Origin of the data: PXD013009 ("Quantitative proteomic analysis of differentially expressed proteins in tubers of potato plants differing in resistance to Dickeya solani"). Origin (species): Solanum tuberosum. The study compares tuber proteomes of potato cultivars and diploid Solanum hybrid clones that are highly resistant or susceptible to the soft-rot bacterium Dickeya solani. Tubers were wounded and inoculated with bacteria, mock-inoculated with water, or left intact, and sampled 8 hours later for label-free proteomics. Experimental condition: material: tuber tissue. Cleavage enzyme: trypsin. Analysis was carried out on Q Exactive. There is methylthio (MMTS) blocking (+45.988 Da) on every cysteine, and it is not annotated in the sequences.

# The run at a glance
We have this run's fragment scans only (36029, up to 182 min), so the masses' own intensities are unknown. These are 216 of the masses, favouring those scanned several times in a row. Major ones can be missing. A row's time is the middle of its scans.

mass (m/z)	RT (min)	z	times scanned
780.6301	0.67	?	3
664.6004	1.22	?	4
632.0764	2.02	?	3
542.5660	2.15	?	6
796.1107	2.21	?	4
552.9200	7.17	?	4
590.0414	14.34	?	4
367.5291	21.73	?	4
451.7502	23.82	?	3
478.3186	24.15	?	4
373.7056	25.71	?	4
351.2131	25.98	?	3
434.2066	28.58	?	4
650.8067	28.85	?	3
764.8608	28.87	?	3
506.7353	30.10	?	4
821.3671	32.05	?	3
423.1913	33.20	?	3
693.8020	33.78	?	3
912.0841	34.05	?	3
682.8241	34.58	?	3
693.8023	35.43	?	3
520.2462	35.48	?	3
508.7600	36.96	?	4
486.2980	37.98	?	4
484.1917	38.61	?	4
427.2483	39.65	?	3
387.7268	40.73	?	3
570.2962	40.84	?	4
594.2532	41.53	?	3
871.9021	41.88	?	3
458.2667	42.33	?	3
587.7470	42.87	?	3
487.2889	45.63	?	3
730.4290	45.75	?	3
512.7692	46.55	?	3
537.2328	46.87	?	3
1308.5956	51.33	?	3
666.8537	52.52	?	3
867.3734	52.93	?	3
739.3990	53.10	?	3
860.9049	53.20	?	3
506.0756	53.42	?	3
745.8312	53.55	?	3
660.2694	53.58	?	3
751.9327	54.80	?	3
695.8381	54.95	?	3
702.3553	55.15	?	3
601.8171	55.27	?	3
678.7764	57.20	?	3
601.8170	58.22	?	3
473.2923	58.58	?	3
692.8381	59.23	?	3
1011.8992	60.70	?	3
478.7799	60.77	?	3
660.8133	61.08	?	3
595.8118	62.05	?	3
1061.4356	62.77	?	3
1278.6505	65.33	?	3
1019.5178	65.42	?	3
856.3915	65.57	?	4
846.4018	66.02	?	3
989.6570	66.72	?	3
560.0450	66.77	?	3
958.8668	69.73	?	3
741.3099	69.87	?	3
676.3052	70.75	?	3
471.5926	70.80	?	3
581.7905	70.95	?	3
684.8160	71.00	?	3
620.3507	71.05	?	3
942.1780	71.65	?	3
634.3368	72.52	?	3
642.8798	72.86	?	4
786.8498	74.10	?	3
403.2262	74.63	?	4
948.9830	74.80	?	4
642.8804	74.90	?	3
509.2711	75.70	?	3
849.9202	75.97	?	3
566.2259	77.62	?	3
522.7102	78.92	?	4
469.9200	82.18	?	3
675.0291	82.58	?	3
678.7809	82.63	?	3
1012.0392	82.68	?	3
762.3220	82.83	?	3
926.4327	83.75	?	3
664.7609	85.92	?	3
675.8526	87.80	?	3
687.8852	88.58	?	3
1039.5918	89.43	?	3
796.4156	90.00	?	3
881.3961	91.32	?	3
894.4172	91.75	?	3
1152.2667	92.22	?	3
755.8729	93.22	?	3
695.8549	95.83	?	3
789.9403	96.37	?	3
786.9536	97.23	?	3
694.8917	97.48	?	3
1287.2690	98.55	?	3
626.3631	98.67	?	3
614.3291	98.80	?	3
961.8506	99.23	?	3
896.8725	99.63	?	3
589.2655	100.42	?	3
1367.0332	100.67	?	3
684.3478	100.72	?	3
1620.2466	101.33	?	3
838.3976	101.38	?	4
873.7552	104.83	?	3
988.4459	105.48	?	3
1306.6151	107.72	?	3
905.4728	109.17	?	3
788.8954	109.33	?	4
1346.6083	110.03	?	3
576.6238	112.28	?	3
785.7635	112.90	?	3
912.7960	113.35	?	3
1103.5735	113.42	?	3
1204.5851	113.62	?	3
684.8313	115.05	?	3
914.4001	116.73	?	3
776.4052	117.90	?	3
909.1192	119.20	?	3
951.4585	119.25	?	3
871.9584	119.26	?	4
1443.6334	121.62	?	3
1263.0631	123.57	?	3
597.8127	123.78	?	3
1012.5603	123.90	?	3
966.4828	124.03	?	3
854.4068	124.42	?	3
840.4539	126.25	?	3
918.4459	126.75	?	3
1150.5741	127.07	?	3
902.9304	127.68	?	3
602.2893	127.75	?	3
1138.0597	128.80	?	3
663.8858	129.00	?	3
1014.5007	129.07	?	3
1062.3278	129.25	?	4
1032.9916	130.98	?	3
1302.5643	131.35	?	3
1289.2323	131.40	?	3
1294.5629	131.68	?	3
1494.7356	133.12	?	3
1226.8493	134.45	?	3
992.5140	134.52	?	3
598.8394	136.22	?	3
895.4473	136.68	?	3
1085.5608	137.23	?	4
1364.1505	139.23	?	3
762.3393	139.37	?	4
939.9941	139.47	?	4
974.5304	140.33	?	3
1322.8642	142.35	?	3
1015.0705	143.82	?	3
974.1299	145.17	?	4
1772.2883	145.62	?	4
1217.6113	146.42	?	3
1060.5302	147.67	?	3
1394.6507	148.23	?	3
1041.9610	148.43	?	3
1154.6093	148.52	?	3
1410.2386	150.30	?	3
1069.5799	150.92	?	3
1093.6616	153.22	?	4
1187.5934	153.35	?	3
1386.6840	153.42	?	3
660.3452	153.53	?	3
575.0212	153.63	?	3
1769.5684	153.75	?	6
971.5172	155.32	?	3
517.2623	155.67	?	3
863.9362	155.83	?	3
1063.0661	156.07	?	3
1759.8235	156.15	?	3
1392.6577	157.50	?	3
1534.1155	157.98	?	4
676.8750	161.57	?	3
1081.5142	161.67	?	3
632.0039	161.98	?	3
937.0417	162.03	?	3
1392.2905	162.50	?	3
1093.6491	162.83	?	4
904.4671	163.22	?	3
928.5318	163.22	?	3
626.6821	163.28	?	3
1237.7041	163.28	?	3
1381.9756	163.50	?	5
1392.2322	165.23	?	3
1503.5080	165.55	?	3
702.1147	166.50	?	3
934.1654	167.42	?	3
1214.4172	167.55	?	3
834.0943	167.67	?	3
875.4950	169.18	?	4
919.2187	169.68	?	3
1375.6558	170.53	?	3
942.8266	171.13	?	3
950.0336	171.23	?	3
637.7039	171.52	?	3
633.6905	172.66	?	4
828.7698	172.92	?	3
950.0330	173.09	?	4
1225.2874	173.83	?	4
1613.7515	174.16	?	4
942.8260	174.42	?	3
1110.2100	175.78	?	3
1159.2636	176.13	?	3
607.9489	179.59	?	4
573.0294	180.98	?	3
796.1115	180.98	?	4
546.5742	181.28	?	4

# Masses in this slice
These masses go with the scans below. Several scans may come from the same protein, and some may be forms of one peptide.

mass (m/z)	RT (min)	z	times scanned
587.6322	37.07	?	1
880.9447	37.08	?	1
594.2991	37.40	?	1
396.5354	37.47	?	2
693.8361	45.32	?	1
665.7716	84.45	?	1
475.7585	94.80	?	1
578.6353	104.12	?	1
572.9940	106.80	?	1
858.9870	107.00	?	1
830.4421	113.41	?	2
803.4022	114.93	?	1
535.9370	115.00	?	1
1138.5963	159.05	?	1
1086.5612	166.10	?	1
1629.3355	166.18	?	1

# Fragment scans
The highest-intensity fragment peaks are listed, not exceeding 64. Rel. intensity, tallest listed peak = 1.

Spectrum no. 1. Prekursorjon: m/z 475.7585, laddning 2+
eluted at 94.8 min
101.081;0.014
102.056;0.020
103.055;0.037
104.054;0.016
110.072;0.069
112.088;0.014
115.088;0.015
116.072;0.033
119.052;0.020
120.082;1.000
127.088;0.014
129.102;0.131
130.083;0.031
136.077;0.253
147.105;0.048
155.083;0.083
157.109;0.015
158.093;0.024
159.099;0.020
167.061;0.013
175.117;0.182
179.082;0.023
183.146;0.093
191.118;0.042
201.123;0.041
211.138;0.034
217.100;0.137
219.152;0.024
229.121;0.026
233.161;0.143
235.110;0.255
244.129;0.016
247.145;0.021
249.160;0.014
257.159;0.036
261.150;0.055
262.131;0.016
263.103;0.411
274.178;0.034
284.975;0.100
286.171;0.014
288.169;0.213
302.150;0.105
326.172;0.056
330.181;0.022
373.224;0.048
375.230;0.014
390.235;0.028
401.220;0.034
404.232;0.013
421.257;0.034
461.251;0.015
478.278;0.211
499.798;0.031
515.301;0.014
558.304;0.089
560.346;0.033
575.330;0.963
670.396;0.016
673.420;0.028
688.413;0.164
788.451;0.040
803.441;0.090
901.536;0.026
Fragment annotation:
175.117  y1
421.257  y3
478.278  y4
575.330  y5
288.169  y5^2
688.413  y6
803.441  y7
263.103  b2
157.109  y1-H2O
158.093  y1-NH3
257.159  y2-NH3
404.232  y3-NH3
461.251  y4-NH3
558.304  y5-NH3
235.110  a2
127.088  internal PG-CO
155.083  internal PG
247.145  internal FV
302.150  internal PGF
326.172  internal DLP
401.220  internal PGFV
112.088  imm(R-NH3)
120.082  imm(F)
Likeliest peptide: FDLPGFVR
Confidence in the match: 99%
Not ruled out: none
Protein: Transport inhibitor response 1 (KY290_029572, A0ABQ7UPA4)
Probably mixed in: FLYPLDIGIKDK, charge 3, m/z 474.61; its peaks: y3 390.235, y6 673.420, y7 788.451, y8 901.536

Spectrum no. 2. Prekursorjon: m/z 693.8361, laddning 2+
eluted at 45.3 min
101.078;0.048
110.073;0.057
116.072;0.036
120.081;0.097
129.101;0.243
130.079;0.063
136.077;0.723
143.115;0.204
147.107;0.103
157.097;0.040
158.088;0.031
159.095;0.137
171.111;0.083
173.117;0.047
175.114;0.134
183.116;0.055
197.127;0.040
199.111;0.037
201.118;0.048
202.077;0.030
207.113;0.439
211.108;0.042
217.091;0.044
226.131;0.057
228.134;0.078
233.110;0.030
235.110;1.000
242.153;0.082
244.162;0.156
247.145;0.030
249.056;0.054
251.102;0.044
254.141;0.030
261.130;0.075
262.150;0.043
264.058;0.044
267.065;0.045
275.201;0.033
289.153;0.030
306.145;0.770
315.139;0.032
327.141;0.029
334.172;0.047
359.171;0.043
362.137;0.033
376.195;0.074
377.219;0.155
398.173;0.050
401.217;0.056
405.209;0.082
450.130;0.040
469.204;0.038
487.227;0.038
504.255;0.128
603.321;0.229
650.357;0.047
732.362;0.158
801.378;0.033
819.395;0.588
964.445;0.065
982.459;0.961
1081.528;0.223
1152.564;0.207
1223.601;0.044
Fragment annotation:
262.150  y2
376.195  y3
504.255  y4
603.321  y5
732.362  y6
819.395  y7
982.459  y8
1081.528  y9
1152.564  y10
1223.601  y11
235.110  b2
306.145  b3
405.209  b4
359.171  y3-NH3
487.227  y4-NH3
801.378  y7-H2O
964.445  y8-H2O
207.113  a2
377.219  a4
228.134  internal VQ
251.102  internal YS
136.077  imm(Y)
Likeliest peptide: YAAVYSEVQNSR
Confidence in the match: 99%
Not ruled out: none
Protein: Pyrophosphate--fructose 6-phosphate 1-phosphotransferase subunit beta (PFP-BETA, P21343)

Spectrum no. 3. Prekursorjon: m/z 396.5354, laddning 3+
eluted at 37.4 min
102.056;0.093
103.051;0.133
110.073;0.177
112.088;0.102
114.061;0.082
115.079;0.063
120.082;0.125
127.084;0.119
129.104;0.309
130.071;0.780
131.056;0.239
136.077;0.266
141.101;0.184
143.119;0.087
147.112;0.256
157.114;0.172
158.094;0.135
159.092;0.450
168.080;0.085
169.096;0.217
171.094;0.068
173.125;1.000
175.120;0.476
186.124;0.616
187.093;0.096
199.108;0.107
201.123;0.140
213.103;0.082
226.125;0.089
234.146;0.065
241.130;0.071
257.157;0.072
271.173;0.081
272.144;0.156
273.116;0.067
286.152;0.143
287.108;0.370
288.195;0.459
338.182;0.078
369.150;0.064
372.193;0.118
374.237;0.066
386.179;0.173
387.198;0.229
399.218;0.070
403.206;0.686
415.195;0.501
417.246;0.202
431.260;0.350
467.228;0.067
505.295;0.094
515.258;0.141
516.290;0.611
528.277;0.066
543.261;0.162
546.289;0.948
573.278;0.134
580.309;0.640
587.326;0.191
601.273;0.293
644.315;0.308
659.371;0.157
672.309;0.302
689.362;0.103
Fragment annotation:
175.120  y1
403.206  y3
516.290  y4
587.326  y5
286.152  b2
415.195  b3
601.273  b4
672.309  b5
158.094  y1-NH3
386.179  y3-NH3
387.198  a3
573.278  a4
644.315  a5
102.056  imm(E)
112.088  imm(R-NH3)
159.092  imm(W)
Likeliest peptide: REEWALNNR
Confidence in the match: 99%
Not ruled out: none
Protein: Pyrophosphate--fructose 6-phosphate 1-phosphotransferase subunit beta (PFP-BETA, P21343)

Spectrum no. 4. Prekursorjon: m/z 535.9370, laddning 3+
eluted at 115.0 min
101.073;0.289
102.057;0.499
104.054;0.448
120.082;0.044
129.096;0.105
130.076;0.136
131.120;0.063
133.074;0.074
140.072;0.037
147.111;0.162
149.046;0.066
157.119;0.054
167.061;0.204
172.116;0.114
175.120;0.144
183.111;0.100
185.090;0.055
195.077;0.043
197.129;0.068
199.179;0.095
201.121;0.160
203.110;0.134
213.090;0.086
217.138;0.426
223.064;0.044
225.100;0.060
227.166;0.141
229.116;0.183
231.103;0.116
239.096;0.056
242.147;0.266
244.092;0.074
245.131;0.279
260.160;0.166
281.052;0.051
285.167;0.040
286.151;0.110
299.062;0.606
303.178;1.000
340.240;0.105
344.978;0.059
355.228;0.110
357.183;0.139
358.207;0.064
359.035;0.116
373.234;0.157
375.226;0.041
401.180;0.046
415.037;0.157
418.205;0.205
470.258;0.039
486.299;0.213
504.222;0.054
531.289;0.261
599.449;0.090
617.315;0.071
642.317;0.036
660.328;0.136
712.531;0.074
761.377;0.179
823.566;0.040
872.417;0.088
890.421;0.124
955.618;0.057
Fragment annotation:
175.120  y1
303.178  y2
418.205  y3
531.289  y4
660.328  y5
761.377  y6
890.421  y7
245.131  b2
617.315  b5
285.167  y2-H2O
286.151  y2-NH3
401.180  y3-NH3
642.317  y5-H2O
872.417  y7-H2O
217.138  a2
104.054  imm(M)
Likeliest peptide: MLIQMVETELDQR
Confidence in the match: 99%
Not ruled out: none
Protein: Pyrophosphate--fructose 6-phosphate 1-phosphotransferase subunit beta (PFP-BETA, P21343)
Probably mixed in: LDQLLLLLK, charge 2, m/z 534.85; its peaks: b2 229.116, b4 470.258, y5 599.449, y6 712.531, y8 955.618

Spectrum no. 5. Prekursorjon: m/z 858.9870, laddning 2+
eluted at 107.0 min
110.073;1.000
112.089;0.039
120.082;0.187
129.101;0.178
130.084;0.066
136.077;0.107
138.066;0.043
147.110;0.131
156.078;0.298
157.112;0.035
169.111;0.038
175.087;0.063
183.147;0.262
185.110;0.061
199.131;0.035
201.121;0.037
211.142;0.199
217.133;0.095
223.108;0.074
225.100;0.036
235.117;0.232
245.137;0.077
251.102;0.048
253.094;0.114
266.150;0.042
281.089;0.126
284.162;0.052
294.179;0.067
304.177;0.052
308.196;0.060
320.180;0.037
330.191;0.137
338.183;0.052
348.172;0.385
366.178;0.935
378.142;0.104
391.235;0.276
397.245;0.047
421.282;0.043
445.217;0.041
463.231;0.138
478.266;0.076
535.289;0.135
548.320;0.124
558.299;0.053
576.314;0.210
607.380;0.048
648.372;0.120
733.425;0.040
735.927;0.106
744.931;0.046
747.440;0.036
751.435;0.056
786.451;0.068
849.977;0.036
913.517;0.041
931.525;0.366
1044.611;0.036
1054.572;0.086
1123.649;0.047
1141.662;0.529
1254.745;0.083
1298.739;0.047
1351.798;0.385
Fragment annotation:
147.110  y1
294.179  y2
391.235  y3
478.266  y4
535.289  y5
648.372  y6
747.440  y7
931.525  y9
1044.611  y10
1141.662  y11
1254.745  y12
1351.798  y13
744.931  y14^2
366.178  b3
463.231  b4
576.314  b5
786.451  b7
129.101  y1-H2O
130.084  y1-NH3
913.517  y9-H2O
1123.649  y11-H2O
735.927  y14-H2O^2
445.217  b4-H2O
558.299  b5-H2O
201.121  a2
338.183  a3
548.320  a5
849.977  parent-H2O^2
183.147  internal PL-CO
211.142  internal PL
225.100  internal DH-CO
235.117  internal HP
253.094  internal DH
266.150  internal PSV-H2O
284.162  internal PSV
308.196  internal PLP
397.245  internal LPSV
421.282  internal PLPL
607.380  internal PLPSVL
110.073  imm(H)
120.082  imm(F)
Likeliest peptide: LDHPLPLPSVLGSPFK
Confidence in the match: 99%
Not ruled out: none
Protein: Pyrophosphate--fructose 6-phosphate 1-phosphotransferase subunit beta (PFP-BETA, P21343)

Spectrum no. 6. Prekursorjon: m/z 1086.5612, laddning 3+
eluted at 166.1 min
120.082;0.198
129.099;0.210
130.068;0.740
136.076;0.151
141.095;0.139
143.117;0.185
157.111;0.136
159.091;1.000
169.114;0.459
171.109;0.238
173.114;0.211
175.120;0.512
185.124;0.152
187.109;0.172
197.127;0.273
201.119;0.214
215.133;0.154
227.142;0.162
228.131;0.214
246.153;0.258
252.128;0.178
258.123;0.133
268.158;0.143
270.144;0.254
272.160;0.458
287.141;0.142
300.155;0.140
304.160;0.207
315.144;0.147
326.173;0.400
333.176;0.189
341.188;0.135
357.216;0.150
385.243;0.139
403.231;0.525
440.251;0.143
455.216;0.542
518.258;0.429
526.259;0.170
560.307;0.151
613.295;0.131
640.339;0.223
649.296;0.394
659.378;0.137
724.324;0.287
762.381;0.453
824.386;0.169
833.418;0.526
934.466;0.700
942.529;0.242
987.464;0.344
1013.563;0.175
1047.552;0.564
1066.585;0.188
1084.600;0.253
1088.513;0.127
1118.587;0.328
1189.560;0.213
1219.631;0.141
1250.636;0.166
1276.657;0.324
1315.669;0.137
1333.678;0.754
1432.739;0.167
Fragment annotation:
175.120  y1
304.160  y2
403.231  y3
518.258  y4
649.296  y5
762.381  y6
833.418  y7
934.466  y8
1047.552  y9
1118.587  y10
1219.631  y11
1276.657  y12
1333.678  y13
1432.739  y14
272.160  b3
385.243  b4
942.529  b10
1013.563  b11
1084.600  b12
1315.669  y13-H2O
1066.585  b12-H2O
187.109  internal SV
197.127  internal PV
326.173  internal PVE
455.216  internal PVEE
159.091  imm(W)
Likeliest peptide: TGLISSVGNLAAPVEEWTVGGTALTALMDVER
Confidence in the match: 99%
Not ruled out: none
Protein: Pyrophosphate--fructose 6-phosphate 1-phosphotransferase subunit beta (PFP-BETA, P21343)

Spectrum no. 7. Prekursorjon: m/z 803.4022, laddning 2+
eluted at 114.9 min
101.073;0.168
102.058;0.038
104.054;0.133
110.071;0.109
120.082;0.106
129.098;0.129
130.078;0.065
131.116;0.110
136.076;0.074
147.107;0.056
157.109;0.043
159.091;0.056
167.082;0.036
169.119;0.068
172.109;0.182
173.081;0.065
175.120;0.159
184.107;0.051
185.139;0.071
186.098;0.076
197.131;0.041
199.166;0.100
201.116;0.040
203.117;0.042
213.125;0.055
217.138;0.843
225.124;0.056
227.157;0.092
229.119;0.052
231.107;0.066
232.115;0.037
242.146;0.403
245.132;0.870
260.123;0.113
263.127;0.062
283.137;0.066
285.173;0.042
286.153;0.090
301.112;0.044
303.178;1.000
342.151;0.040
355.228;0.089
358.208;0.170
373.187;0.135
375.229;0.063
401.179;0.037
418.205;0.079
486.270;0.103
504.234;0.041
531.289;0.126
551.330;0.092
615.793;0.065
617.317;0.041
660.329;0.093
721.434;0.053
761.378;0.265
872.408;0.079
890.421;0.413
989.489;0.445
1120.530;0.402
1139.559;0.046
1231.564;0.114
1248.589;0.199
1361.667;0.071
Same neutral mass as scan 4, at another charge and at about the same time. The peaks in common include that scan's b5, y1, y2, y3, y4, y5, y6 and y7.
Fragment annotation:
175.120  y1
303.178  y2
418.205  y3
531.289  y4
660.329  y5
761.378  y6
890.421  y7
989.489  y8
1120.530  y9
1248.589  y10
1361.667  y11
245.132  b2
486.270  b4
617.317  b5
157.109  y1-H2O
286.153  y2-NH3
401.179  y3-NH3
872.408  y7-H2O
1231.564  y10-NH3
615.793  y10-H2O^2
217.138  a2
229.119  internal VE
373.187  internal IQM
104.054  imm(M)
Likeliest peptide: MLIQMVETELDQR
Confidence in the match: 99%
Not ruled out: none
Protein: Pyrophosphate--fructose 6-phosphate 1-phosphotransferase subunit beta (PFP-BETA, P21343)

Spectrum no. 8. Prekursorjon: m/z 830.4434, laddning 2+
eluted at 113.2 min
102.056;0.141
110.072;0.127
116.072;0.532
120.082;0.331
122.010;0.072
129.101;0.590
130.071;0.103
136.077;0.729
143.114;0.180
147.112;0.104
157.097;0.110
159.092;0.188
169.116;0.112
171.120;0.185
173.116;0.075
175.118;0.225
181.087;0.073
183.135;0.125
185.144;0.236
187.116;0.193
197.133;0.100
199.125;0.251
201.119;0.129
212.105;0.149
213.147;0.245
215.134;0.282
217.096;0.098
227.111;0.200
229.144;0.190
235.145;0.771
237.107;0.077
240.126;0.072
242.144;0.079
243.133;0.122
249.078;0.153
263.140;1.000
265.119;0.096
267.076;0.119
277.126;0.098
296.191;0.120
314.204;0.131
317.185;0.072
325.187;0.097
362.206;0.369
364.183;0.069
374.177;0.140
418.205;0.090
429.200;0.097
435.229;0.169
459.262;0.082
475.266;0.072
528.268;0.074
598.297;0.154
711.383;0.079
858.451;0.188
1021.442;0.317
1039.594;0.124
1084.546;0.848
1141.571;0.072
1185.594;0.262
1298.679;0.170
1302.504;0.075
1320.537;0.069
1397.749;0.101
Fragment annotation:
175.118  y1
435.229  y3
598.297  y4
711.383  y5
858.451  y6
1084.546  y8
1185.594  y9
1298.679  y10
1397.749  y11
263.140  b2
362.206  b3
418.205  y3-NH3
235.145  a2
102.056  imm(E)
120.082  imm(F)
136.077  imm(Y)
Likeliest peptide: YVVLTPEFIYPYR
Confidence in the match: 99%
Not ruled out: none
Protein: Pyrophosphate--fructose 6-phosphate 1-phosphotransferase subunit beta (PFP-BETA, P21343)

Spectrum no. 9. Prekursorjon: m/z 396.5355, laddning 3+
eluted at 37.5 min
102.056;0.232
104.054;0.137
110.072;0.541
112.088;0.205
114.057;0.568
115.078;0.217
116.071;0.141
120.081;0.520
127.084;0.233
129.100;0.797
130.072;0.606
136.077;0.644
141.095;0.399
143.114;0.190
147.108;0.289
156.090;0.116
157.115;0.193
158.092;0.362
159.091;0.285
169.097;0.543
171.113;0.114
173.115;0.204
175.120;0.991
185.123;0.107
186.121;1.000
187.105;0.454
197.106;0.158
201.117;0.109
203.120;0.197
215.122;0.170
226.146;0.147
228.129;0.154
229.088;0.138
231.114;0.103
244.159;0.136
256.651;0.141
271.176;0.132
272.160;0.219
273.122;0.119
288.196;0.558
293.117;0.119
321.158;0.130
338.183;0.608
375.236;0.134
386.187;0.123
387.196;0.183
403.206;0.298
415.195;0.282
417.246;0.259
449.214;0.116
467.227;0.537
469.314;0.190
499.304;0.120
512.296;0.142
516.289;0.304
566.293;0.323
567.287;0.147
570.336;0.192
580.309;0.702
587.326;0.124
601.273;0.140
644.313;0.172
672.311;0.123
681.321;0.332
The same precursor as scan 3 and at about the same time. Shared peaks include that scan's b3, b4, b5, y1, y3, y4 and y5.
Fragment annotation:
175.120  y1
403.206  y3
516.289  y4
587.326  y5
415.195  b3
601.273  b4
672.311  b5
158.092  y1-NH3
387.196  a3
644.313  a5
102.056  imm(E)
112.088  imm(R-NH3)
159.091  imm(W)
Likeliest peptide: REEWALNNR
Confidence in the match: 99%
Not ruled out: none
Protein: Pyrophosphate--fructose 6-phosphate 1-phosphotransferase subunit beta (PFP-BETA, P21343)

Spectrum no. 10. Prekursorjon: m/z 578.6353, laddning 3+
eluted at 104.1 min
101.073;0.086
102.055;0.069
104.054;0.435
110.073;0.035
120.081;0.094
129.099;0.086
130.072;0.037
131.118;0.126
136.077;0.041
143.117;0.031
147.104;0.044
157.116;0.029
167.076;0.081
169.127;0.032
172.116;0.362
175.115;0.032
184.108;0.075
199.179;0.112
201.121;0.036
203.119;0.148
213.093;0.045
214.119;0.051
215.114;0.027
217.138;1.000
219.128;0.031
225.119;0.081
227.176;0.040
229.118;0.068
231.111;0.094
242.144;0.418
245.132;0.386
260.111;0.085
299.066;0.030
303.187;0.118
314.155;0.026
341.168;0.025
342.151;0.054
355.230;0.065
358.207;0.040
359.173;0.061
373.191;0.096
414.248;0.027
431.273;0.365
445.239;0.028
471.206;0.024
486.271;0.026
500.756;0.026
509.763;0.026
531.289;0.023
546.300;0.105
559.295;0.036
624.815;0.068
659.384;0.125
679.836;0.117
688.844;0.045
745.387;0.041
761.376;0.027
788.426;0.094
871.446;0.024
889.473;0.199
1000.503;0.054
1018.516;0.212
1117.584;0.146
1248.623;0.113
Against scan 7, the neutral mass is about 128.09 Da heavier. Shared peaks include scan 7's b2 and b4. Moved by the same mass: that scan's y2 to 431.273 (y3 here), y3 to 546.300 (y4 here), y4 to 659.384 (y5 here), y5 to 788.426 (y6 here), y6 to 889.473 (y7 here).
Fragment annotation:
431.273  y3
546.300  y4
659.384  y5
788.426  y6
889.473  y7
445.239  y7^2
1018.516  y8
509.763  y8^2
1117.584  y9
559.295  y9^2
1248.623  y10
624.815  y10^2
688.844  y11^2
745.387  y12^2
245.132  b2
486.271  b4
414.248  y3-NH3
1000.503  y8-H2O
500.756  y8-H2O^2
679.836  y11-H2O^2
217.138  a2
199.179  internal LI-CO
201.121  internal VE-CO
227.176  internal LI
229.118  internal VE
359.173  internal QMV
373.191  internal IQM
102.055  imm(E)
104.054  imm(M)
Likeliest peptide: MLIQMVETELDQRK
Confidence in the match: 99%
Not ruled out: none
Protein: Pyrophosphate--fructose 6-phosphate 1-phosphotransferase subunit beta (PFP-BETA, P21343)

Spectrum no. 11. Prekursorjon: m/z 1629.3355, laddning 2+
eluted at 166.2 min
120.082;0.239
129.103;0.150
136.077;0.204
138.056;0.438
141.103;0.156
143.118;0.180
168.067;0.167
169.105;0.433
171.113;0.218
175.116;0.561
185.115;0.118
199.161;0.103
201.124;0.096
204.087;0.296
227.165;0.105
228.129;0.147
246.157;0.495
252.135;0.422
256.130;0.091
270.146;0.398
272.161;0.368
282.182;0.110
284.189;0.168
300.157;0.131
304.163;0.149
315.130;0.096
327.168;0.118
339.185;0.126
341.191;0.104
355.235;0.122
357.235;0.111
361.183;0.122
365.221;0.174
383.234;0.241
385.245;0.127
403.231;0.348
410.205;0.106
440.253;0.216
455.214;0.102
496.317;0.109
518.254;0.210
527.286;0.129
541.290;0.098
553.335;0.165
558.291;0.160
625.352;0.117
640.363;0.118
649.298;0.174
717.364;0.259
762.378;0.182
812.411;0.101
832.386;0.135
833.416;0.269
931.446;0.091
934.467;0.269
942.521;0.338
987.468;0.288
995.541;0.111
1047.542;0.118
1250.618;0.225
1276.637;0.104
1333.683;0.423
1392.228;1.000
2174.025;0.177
The same neutral mass as scan 6, at another charge and at about the same time. Shared peaks include that scan's y4, y5, y6, y7, y8, y9, y12 and y13.
Fragment annotation:
175.116  y1
304.163  y2
403.231  y3
518.254  y4
649.298  y5
762.378  y6
833.416  y7
934.467  y8
1047.542  y9
1276.637  y12
1333.683  y13
272.161  b3
385.245  b4
942.521  b10
541.290  b6-H2O
640.363  b7-H2O
812.411  b9-NH3
995.541  b11-H2O
455.214  internal PVEE
Likeliest peptide: TGLISSVGNLAAPVEEWTVGGTALTALMDVER
Confidence in the match: 90%
Not ruled out: none
Protein: Pyrophosphate--fructose 6-phosphate 1-phosphotransferase subunit beta (PFP-BETA, P21343)

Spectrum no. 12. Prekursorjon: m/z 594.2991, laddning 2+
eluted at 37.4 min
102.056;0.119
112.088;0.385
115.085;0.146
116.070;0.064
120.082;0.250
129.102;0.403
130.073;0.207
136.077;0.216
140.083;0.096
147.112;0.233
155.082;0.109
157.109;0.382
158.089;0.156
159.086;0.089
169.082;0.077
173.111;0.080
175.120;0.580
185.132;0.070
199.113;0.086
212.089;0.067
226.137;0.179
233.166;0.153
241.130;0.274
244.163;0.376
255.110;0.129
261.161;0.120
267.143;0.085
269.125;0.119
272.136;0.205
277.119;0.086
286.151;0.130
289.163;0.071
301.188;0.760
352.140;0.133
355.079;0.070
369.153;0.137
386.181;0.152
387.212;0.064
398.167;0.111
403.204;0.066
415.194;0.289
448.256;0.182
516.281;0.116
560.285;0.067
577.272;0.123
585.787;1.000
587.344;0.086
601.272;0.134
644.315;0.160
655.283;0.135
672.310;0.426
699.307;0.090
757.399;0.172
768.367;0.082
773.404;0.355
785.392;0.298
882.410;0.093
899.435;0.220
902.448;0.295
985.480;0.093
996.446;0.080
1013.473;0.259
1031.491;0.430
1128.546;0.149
Same neutral mass as scan 3, in a different charge state and at about the same time. Shared peaks include that scan's b2, b3, b4, b5, y1 and y3.
Fragment annotation:
175.120  y1
289.163  y2
403.204  y3
773.404  y6
902.448  y7
1031.491  y8
286.151  b2
415.194  b3
601.272  b4
672.310  b5
785.392  b6
899.435  b7
1013.473  b8
157.109  y1-H2O
272.136  y2-NH3
386.181  y3-NH3
269.125  b2-NH3
398.167  b3-NH3
655.283  b5-NH3
768.367  b6-NH3
882.410  b7-NH3
996.446  b8-NH3
644.315  a5
757.399  a6
985.480  a8
585.787  parent-NH3^2
102.056  imm(E)
112.088  imm(R-NH3)
Likeliest peptide: REEWALNNR
Confidence in the match: 99%
Not ruled out: none
Protein: Pyrophosphate--fructose 6-phosphate 1-phosphotransferase subunit beta (PFP-BETA, P21343)

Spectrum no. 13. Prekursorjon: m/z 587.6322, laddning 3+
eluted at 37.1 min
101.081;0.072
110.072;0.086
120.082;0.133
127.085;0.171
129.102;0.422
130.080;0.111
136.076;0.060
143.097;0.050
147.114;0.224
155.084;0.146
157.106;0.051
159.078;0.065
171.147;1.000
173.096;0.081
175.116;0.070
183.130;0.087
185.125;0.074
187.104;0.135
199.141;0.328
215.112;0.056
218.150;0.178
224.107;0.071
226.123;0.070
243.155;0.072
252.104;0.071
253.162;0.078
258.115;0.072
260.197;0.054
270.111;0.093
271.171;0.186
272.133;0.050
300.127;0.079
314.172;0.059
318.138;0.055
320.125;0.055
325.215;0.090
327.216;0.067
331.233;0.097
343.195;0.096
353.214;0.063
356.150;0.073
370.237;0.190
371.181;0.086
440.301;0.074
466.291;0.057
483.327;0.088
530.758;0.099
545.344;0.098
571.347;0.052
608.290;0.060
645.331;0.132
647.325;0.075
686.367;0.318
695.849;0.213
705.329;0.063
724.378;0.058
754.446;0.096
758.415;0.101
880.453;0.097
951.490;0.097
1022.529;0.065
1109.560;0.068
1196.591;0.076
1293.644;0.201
Fragment annotation:
147.114  y1
218.150  y2
331.233  y3
686.367  y6
880.453  y8
951.490  y9
1022.529  y10
1109.560  y11
1196.591  y12
1293.644  y13
647.325  y13^2
695.849  y14^2
199.141  b2
314.172  b3
129.102  y1-H2O
171.147  a2
159.078  internal SA
270.111  internal DGP
110.072  imm(H)
Likeliest peptide: VVDGPPSSAAGHPEEIAK
Confidence in the match: 99%
Not ruled out: none
Protein: Pyrophosphate--fructose 6-phosphate 1-phosphotransferase subunit beta (PFP-BETA, P21343)

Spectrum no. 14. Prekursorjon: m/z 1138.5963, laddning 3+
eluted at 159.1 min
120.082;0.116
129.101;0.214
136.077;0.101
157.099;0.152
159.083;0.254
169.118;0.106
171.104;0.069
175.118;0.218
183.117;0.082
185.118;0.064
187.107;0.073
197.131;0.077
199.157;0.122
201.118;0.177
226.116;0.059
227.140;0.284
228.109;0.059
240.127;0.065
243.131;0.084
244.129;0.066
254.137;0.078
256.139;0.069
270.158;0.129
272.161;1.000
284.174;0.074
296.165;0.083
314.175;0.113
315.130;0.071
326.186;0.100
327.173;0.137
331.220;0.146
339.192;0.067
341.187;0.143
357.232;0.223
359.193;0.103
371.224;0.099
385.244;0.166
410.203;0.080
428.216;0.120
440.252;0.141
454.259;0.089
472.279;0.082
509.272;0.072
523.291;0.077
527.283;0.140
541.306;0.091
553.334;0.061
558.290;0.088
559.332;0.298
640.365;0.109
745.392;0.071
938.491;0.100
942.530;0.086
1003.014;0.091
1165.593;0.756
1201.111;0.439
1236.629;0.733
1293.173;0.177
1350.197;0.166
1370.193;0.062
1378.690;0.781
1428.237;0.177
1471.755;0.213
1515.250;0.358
Compared with scan 6, the neutral mass is about 156.11 Da heavier. Recurring here: scan 6's b3, b4, b10 and y1. Shifted by that mass: that scan's y3 to 559.332 (y4 here).
Fragment annotation:
175.118  y1
331.220  y2
559.332  y4
745.392  y14^2
938.491  y17^2
1003.014  y18^2
1165.593  y21^2
1201.111  y22^2
1236.629  y23^2
1293.173  y24^2
1350.197  y25^2
1428.237  y27^2
1471.755  y28^2
272.161  b3
385.244  b4
472.279  b5
942.530  b10
1370.193  y26-NH3^2
640.365  b7-H2O
129.101  internal VG-CO
157.099  internal VG
187.107  internal SV
226.116  internal SVG-H2O
244.129  internal SVG
Likeliest peptide: TGLISSVGNLAAPVEEWTVGGTALTALMDVERR
Confidence in the match: 99%
Not ruled out: none
Protein: Pyrophosphate--fructose 6-phosphate 1-phosphotransferase subunit beta (PFP-BETA, P21343)

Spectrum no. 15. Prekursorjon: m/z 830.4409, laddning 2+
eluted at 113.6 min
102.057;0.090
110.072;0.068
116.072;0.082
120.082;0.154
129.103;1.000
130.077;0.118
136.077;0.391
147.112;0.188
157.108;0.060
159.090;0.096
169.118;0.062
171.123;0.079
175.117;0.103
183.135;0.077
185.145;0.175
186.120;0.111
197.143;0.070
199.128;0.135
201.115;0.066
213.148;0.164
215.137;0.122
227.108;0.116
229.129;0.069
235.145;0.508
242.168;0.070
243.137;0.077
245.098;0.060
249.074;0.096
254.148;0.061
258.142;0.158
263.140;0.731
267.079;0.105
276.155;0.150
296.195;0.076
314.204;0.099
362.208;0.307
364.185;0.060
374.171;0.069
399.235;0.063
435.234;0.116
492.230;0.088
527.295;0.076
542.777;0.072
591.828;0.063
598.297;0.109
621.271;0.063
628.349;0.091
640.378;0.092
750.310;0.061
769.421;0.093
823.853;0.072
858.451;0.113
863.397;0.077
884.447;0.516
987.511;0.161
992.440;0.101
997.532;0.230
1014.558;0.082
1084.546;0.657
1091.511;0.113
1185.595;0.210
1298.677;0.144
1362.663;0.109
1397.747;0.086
The same precursor as scan 8 and at about the same time. Shared peaks include scan 8's y1, y3, y4, y6, y8, y9, y10 and y11.
Fragment annotation:
175.117  y1
435.234  y3
598.297  y4
858.451  y6
1084.546  y8
542.777  y8^2
1185.595  y9
1298.677  y10
1397.747  y11
263.140  b2
362.208  b3
157.108  y1-H2O
235.145  a2
374.171  internal PEF
120.082  imm(F)
136.077  imm(Y)
Likeliest peptide: YVVLTPEFIYPYR
Confidence in the match: 99%
Not ruled out: none
Protein: Pyrophosphate--fructose 6-phosphate 1-phosphotransferase subunit beta (PFP-BETA, P21343)

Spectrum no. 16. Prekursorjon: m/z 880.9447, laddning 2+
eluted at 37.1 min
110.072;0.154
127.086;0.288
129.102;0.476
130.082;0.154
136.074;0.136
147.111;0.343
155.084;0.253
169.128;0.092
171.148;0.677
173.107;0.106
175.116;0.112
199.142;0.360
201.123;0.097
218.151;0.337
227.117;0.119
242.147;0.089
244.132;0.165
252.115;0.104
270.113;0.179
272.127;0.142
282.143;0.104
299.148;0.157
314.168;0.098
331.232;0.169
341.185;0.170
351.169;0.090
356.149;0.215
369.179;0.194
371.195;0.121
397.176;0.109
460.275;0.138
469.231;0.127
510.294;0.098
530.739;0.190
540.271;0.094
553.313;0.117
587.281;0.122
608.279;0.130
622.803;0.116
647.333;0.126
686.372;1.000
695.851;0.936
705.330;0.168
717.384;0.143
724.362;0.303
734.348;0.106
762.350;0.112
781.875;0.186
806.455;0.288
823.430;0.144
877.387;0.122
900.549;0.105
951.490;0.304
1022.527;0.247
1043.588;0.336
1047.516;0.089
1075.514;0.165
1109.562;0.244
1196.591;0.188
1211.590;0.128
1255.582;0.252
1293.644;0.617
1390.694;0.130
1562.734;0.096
The same neutral mass as scan 13, in a different charge state and at about the same time. Shared peaks include that scan's y6, y9, y10, y11, y12, y13, y13^2 and y14^2.
Fragment annotation:
147.111  y1
218.151  y2
331.232  y3
460.275  y4
686.372  y6
823.430  y7
951.490  y9
1022.527  y10
1109.562  y11
1196.591  y12
1293.644  y13
647.333  y13^2
1390.694  y14
695.851  y14^2
724.362  y15^2
1562.734  y16
781.875  y16^2
199.142  b2
314.168  b3
371.195  b4
1075.514  b12
129.102  y1-H2O
201.123  y2-NH3
171.148  a2
1047.516  a12
272.127  internal VDG
282.143  internal PPS
369.179  internal VDGP
469.231  internal PEEI
110.072  imm(H)
Likeliest peptide: VVDGPPSSAAGHPEEIAK
Confidence in the match: 99%
Not ruled out: none
Protein: Pyrophosphate--fructose 6-phosphate 1-phosphotransferase subunit beta (PFP-BETA, P21343)

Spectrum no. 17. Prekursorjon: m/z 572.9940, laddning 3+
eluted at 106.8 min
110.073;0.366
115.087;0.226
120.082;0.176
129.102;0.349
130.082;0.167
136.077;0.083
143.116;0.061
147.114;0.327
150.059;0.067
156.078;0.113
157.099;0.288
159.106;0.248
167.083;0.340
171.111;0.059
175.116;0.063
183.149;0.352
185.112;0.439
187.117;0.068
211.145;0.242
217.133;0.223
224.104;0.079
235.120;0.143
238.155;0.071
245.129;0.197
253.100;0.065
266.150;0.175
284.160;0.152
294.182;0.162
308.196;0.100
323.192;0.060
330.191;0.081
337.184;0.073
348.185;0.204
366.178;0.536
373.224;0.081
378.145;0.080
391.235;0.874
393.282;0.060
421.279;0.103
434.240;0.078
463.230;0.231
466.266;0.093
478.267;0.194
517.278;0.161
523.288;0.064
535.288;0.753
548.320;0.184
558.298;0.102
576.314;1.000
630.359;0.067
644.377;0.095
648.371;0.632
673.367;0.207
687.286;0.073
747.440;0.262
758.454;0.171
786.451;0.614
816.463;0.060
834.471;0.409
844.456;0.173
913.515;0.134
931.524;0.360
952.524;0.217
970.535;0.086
The same neutral mass as scan 5, at another charge and at about the same time. The peaks in common include scan 5's y1, y2, y3, y4, y5, y6, y7 and y9.
Fragment annotation:
147.114  y1
294.182  y2
391.235  y3
478.267  y4
535.288  y5
648.371  y6
747.440  y7
834.471  y8
931.524  y9
466.266  y9^2
366.178  b3
463.230  b4
576.314  b5
673.367  b6
337.184  b6^2
786.451  b7
970.535  b9
129.102  y1-H2O
373.224  y3-H2O
517.278  y5-H2O
630.359  y6-H2O
816.463  y8-H2O
913.515  y9-H2O
558.298  b5-H2O
952.524  b9-H2O
548.320  a5
758.454  a7
143.116  internal LG-CO
171.111  internal LG
183.149  internal PL-CO
211.145  internal PL
217.133  internal PF-CO
235.120  internal HP
245.129  internal PF
266.150  internal PSV-H2O
284.160  internal PSV
308.196  internal PLP
421.279  internal PLPL
110.073  imm(H)
120.082  imm(F)
Likeliest peptide: LDHPLPLPSVLGSPFK
Confidence in the match: 99%
Not ruled out: none
Protein: Pyrophosphate--fructose 6-phosphate 1-phosphotransferase subunit beta (PFP-BETA, P21343)

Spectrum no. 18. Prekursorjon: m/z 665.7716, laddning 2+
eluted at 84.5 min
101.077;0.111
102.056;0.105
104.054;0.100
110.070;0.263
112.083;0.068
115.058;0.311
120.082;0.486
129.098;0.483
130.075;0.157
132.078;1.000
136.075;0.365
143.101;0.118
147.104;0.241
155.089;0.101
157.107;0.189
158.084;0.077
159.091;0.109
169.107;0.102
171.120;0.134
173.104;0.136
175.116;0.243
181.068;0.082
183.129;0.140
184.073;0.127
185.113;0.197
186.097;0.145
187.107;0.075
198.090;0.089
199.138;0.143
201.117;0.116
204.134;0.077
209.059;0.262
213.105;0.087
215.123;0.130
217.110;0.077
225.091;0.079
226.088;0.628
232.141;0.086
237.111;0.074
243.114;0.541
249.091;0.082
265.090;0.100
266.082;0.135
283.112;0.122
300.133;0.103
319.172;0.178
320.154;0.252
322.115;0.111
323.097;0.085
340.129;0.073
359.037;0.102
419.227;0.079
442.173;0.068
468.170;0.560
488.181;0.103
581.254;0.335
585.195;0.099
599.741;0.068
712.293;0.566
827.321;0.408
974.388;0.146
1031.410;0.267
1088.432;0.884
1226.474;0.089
Fragment annotation:
232.141  y2
319.172  y3
468.170  y4
581.254  y5
712.293  y6
827.321  y7
974.388  y8
1031.410  y9
1088.432  y10
300.133  b3
157.107  y1-H2O
599.741  y11-H2O^2
340.129  b4-NH3
104.054  imm(M)
120.082  imm(F)
Likeliest peptide: NQGGFDMICSGR
Confidence in the match: 99%
Not ruled out: none
Protein: Pyrophosphate--fructose 6-phosphate 1-phosphotransferase subunit beta (PFP-BETA, P21343)

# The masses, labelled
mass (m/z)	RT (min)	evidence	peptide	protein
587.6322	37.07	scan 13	VVDGPPSSAAGHPEEIAK	PFP-BETA
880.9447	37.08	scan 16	VVDGPPSSAAGHPEEIAK	PFP-BETA
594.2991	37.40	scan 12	REEWALNNR	PFP-BETA
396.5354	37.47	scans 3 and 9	REEWALNNR	PFP-BETA
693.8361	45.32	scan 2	YAAVYSEVQNSR	PFP-BETA
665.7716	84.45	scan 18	NQGGFDMICSGR	PFP-BETA
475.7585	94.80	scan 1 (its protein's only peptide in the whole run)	FDLPGFVR	Transport inhibitor response 1 (A0ABQ7UPA4) (rests on one peptide)
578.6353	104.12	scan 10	MLIQMVETELDQRK	PFP-BETA
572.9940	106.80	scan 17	LDHPLPLPSVLGSPFK	PFP-BETA
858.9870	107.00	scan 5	LDHPLPLPSVLGSPFK	PFP-BETA
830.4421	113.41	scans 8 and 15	YVVLTPEFIYPYR	PFP-BETA
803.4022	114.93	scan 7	MLIQMVETELDQR	PFP-BETA
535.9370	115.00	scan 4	MLIQMVETELDQR	PFP-BETA
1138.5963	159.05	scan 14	TGLISSVGNLAAPVEEWTVGGTALTALMDVERR	PFP-BETA
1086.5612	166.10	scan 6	TGLISSVGNLAAPVEEWTVGGTALTALMDVER	PFP-BETA
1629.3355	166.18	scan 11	TGLISSVGNLAAPVEEWTVGGTALTALMDVER	PFP-BETA

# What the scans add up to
- Scans 2, 3, 4, 5, 6, 7, 8, 9, 10, 11, 12, 13, 14, 15, 16, 17 and 18: 10 peptides of Pyrophosphate--fructose 6-phosphate 1-phosphotransferase subunit beta (PFP-BETA, P21343). These scans cover residues 26-71, 147-171, 411-424, 473-505 and 532-540 of its 569 residues.